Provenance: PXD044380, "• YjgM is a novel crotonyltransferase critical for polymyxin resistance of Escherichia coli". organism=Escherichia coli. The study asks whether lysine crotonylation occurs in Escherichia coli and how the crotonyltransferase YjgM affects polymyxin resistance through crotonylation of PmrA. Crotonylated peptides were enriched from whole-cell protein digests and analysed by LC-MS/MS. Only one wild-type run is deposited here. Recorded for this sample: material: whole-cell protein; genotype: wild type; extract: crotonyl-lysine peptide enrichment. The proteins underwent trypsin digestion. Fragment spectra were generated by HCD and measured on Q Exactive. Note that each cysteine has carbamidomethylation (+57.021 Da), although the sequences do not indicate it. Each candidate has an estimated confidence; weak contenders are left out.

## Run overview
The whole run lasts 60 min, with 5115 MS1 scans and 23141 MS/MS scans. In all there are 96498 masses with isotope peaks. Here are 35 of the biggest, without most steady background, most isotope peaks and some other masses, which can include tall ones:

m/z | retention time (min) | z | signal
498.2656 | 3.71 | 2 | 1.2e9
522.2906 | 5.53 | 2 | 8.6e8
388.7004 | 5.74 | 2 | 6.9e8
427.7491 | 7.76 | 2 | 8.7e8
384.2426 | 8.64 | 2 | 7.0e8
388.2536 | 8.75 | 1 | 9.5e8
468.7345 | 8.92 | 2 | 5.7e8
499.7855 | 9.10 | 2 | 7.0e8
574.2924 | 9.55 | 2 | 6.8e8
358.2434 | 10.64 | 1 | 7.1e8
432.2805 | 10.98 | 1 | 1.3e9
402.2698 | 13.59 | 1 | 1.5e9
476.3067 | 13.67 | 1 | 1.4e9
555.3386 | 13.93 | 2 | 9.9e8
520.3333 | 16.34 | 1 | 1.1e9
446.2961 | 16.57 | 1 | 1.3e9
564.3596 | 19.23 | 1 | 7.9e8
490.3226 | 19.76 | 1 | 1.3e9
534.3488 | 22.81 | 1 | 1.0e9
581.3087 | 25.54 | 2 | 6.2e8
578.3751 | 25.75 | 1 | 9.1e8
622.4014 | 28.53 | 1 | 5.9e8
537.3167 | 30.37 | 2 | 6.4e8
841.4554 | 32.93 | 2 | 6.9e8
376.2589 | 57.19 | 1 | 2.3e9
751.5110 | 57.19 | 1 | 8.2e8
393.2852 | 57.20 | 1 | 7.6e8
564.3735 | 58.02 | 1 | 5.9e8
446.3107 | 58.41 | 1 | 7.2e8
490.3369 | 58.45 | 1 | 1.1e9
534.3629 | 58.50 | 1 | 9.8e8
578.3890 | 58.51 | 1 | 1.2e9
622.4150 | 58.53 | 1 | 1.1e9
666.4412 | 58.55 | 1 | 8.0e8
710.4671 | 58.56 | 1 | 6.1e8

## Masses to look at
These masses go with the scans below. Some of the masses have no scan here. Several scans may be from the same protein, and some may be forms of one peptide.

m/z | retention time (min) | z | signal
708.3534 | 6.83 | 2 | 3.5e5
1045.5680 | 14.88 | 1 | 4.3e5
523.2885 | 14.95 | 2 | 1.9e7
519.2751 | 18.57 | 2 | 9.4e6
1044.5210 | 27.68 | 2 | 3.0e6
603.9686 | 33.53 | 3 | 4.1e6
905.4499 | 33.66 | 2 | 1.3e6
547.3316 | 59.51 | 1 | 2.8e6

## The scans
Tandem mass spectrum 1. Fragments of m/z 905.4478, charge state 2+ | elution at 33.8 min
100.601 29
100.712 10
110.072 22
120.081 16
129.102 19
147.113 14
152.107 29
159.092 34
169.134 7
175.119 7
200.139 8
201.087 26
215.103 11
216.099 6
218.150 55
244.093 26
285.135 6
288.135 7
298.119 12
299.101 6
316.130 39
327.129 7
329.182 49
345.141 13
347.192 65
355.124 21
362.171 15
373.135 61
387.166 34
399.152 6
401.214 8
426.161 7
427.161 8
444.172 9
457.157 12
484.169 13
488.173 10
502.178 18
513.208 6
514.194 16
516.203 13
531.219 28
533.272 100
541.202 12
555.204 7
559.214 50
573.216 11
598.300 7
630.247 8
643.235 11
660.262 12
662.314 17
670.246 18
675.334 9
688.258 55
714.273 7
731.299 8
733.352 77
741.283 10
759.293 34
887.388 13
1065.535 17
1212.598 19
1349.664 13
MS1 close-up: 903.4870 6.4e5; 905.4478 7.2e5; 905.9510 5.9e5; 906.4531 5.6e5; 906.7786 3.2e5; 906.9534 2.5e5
What it could be:
#1 DVFVHFTAIQSNEFR - fairly confident
Interpreted peaks:
110.072  imm H
120.081  imm F
175.119  y1
215.103  b2
362.171  b3
533.272  y9^2
598.300  b5
675.334  y11^2
1065.535  y9
1212.598  y10
1349.664  y11

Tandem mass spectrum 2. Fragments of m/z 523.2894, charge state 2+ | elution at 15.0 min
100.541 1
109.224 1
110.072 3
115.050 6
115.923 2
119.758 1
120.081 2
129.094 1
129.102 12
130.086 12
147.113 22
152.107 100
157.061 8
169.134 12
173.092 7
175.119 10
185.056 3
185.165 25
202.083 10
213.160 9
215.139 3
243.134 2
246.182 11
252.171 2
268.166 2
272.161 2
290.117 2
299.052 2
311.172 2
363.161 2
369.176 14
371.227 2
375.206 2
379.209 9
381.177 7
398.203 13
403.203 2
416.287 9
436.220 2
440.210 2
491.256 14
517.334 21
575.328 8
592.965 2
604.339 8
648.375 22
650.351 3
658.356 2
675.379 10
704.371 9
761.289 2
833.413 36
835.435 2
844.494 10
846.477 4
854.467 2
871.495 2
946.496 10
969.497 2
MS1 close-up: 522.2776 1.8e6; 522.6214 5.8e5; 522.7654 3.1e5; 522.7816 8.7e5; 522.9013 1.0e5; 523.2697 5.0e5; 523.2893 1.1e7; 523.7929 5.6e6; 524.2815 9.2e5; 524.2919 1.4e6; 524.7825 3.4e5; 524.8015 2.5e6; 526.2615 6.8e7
What it could be:
#1 SNK[+68.0262]MTGLVK - fairly confident
Interpreted peaks:
129.102  y1-H2O
130.086  y1-NH3
147.113  y1
185.056  b2-NH3
202.083  b2
246.182  y2
272.161  TGL internal
290.117  MTG internal
371.227  TGLV internal
381.177  b3-NH3
398.203  b3
403.203  MTGL internal
416.287  y4
517.334  y5
648.375  y6
844.494  y7

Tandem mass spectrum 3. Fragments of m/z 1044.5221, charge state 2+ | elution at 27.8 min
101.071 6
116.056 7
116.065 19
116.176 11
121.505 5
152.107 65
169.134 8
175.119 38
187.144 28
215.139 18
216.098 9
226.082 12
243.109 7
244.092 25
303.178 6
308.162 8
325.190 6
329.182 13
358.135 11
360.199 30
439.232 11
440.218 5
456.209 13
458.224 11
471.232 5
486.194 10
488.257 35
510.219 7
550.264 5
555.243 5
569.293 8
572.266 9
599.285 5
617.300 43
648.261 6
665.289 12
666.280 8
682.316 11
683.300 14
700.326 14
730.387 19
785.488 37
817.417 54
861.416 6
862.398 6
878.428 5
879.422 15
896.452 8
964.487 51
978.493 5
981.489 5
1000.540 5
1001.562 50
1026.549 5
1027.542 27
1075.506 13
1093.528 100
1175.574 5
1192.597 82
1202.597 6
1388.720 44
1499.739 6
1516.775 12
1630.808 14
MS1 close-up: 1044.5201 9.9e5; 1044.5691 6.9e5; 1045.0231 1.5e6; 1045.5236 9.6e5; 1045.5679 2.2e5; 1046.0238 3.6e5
What it could be:
#1 TLNENQK[+68.0262]VEFSIEQGQR - confident
Interpreted peaks:
101.071  imm Q
175.119  y1
187.144  a2
215.139  b2
216.098  NE-CO internal
226.082  NE-H2O internal
243.109  NQ internal
244.092  NE internal
303.178  y2
325.190  QK[+68.0262] internal
329.182  b3
358.135  NEN internal
360.199  y3
439.232  NQK[+68.0262] internal
440.218  b4-H2O
458.224  b4
471.232  y4-NH3
486.194  NENQ internal
488.257  y4
555.243  b5-NH3
572.266  b5
599.285  y5-H2O
617.300  y5
682.316  b6-H2O
683.300  b6-NH3
700.326  b6
730.387  y6
817.417  y7
879.422  b7-NH3
896.452  b7
964.487  y8
978.493  b8-NH3
1093.528  y9
1175.574  y10-NH3
1192.597  y10
1388.720  y11
1499.739  y12-NH3
1516.775  y12
1630.808  y13

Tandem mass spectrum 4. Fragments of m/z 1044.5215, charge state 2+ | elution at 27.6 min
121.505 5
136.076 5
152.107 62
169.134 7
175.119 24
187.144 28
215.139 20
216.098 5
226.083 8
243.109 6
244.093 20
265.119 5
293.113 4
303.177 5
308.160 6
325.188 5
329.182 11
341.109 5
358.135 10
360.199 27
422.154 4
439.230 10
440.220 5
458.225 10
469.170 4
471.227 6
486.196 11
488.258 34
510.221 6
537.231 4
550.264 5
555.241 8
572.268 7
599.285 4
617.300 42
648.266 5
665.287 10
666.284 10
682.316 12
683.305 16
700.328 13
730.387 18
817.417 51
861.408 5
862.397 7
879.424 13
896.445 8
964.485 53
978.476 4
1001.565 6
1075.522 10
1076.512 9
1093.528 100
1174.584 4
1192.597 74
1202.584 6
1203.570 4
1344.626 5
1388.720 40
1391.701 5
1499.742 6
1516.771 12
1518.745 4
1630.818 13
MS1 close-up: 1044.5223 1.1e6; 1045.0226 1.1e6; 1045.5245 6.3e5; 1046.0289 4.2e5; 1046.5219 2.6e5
Same precursor as scan 3 and at about the same time. Recurring here: scan 3's y6, y7, y8, y9, y10, y11, y12 and y13.
What it could be:
#1 TLNENQK[+68.0262]VEFSIEQGQR - confident
Interpreted peaks:
175.119  y1
187.144  a2
215.139  b2
216.098  NE-CO internal
226.083  NE-H2O internal
243.109  NQ internal
244.093  NE internal
303.177  y2
325.188  QK[+68.0262] internal
329.182  b3
358.135  NEN internal
360.199  y3
439.230  NQK[+68.0262] internal
458.225  b4
471.227  y4-NH3
486.196  NENQ internal
488.258  y4
555.241  b5-NH3
572.268  b5
599.285  y5-H2O
617.300  y5
682.316  b6-H2O
683.305  b6-NH3
700.328  b6
730.387  y6
817.417  y7
879.424  b7-NH3
896.445  b7
964.485  y8
1075.522  y9-H2O
1093.528  y9
1174.584  y10-H2O
1192.597  y10
1388.720  y11
1499.742  y12-NH3
1516.771  y12
1630.818  y13

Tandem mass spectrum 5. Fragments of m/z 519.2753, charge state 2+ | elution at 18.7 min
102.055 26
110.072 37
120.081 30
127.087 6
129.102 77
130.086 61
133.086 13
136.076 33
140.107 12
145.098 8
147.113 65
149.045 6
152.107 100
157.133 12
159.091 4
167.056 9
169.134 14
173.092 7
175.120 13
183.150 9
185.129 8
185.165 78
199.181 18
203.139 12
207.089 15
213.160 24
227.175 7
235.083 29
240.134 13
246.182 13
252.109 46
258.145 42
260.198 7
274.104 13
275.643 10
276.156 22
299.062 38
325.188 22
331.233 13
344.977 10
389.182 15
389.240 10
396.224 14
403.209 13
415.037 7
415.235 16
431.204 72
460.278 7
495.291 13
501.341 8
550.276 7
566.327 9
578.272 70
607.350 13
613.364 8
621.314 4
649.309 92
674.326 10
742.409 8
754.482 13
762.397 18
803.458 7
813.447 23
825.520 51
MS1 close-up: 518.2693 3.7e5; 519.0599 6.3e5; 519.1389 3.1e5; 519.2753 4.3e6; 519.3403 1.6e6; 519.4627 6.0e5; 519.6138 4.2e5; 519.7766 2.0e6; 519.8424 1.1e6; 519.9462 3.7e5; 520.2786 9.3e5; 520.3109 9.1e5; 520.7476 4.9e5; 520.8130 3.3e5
What it could be:
#1 [+42.0106]-MTRFEAIK - confident
Interpreted peaks:
102.055  imm E
120.081  imm F
129.102  y1-H2O
130.086  y1-NH3
147.113  y1
260.198  y2
331.233  y3
403.209  a3
431.204  b3
460.278  y4
578.272  b4
607.350  y5

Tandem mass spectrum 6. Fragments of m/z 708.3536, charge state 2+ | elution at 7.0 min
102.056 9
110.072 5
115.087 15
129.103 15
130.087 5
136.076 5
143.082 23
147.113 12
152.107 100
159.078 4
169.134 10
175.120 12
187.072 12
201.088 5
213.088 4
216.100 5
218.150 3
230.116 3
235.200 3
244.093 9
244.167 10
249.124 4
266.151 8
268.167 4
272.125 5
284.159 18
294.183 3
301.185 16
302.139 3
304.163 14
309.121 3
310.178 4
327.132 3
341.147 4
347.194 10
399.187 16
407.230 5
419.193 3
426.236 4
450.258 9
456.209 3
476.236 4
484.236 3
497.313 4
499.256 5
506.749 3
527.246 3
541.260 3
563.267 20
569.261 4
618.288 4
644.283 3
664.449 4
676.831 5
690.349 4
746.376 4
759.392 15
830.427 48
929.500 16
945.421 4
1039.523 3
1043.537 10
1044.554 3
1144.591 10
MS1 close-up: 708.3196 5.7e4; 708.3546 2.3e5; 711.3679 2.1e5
What it could be:
#1 AAETNVAK[+68.0262]SEAEK - confident
Interpreted peaks:
102.056  imm E
115.087  a2
129.103  y1-H2O
130.087  y1-NH3
143.082  b2
147.113  y1
272.125  b3
347.194  y3
476.236  y4
563.267  y5
569.261  b6-NH3
759.392  y6
830.427  y7
929.500  y8
1043.537  y9
1144.591  y10

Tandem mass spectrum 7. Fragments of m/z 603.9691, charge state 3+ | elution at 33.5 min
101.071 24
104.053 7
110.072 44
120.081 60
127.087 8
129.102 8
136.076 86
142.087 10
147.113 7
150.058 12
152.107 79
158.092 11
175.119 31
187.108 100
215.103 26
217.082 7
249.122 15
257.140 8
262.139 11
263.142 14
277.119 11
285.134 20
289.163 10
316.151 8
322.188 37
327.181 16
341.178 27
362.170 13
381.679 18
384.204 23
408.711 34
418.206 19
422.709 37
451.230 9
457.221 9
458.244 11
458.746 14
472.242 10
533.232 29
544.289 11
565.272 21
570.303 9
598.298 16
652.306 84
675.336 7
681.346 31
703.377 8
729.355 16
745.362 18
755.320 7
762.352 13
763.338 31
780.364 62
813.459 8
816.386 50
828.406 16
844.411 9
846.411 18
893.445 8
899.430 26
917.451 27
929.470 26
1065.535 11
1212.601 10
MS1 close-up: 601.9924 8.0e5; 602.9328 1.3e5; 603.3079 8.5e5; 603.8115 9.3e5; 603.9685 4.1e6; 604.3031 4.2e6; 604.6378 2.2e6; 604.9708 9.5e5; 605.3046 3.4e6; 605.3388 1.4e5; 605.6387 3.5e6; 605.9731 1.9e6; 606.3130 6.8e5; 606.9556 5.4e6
Same neutral mass as scan 1, in a different charge state and at about the same time. The peaks in common include scan 1's b2, b3, b5, y1, y9, y10 and y11^2.
What it could be:
#1 DVFVHFTAIQSNEFR - confident
Interpreted peaks:
101.071  imm Q
110.072  imm H
120.081  imm F
158.092  y1-NH3
175.119  y1
187.108  a2
215.103  b2
249.122  FT internal
257.140  HF-CO internal
277.119  EF internal
285.134  HF internal
322.188  y2
362.170  b3
381.679  y6-H2O^2
384.204  FVH internal
451.230  y3
457.221  HFTA internal
565.272  y4
570.303  a5
598.298  b5
652.306  y5
675.336  y11^2
745.362  b6
762.352  y6-H2O
763.338  y6-NH3
780.364  y6
828.406  b7-H2O
846.411  b7
893.445  y7
917.451  b8
1065.535  y9
1212.601  y10

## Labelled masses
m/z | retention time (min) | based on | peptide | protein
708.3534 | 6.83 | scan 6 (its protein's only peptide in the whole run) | AAETNVAK[+68.0262]SEAEK | ytfQ (rests on one peptide)
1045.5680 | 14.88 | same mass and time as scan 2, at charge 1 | SNK[+68.0262]MTGLVK | cspG (or a close relative)
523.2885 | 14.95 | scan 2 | SNK[+68.0262]MTGLVK | cspG (or a close relative)
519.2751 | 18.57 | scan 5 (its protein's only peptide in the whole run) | [+42.0106]-MTRFEAIK | Uncharacterized protein (Q8X446) (rests on one peptide)
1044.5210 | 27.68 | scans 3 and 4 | TLNENQK[+68.0262]VEFSIEQGQR | cspG
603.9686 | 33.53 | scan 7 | DVFVHFTAIQSNEFR | cspG
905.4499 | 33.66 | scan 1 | DVFVHFTAIQSNEFR | cspG
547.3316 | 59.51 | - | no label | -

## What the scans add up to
- Scans 1, 2, 3, 4 and 7: 3 peptides of Cold shock-like protein CspG (cspG, P0A980). These scans cover residues 2-10 and 29-60 of its 70 residues. 1 of the peptides could also come from a close relative.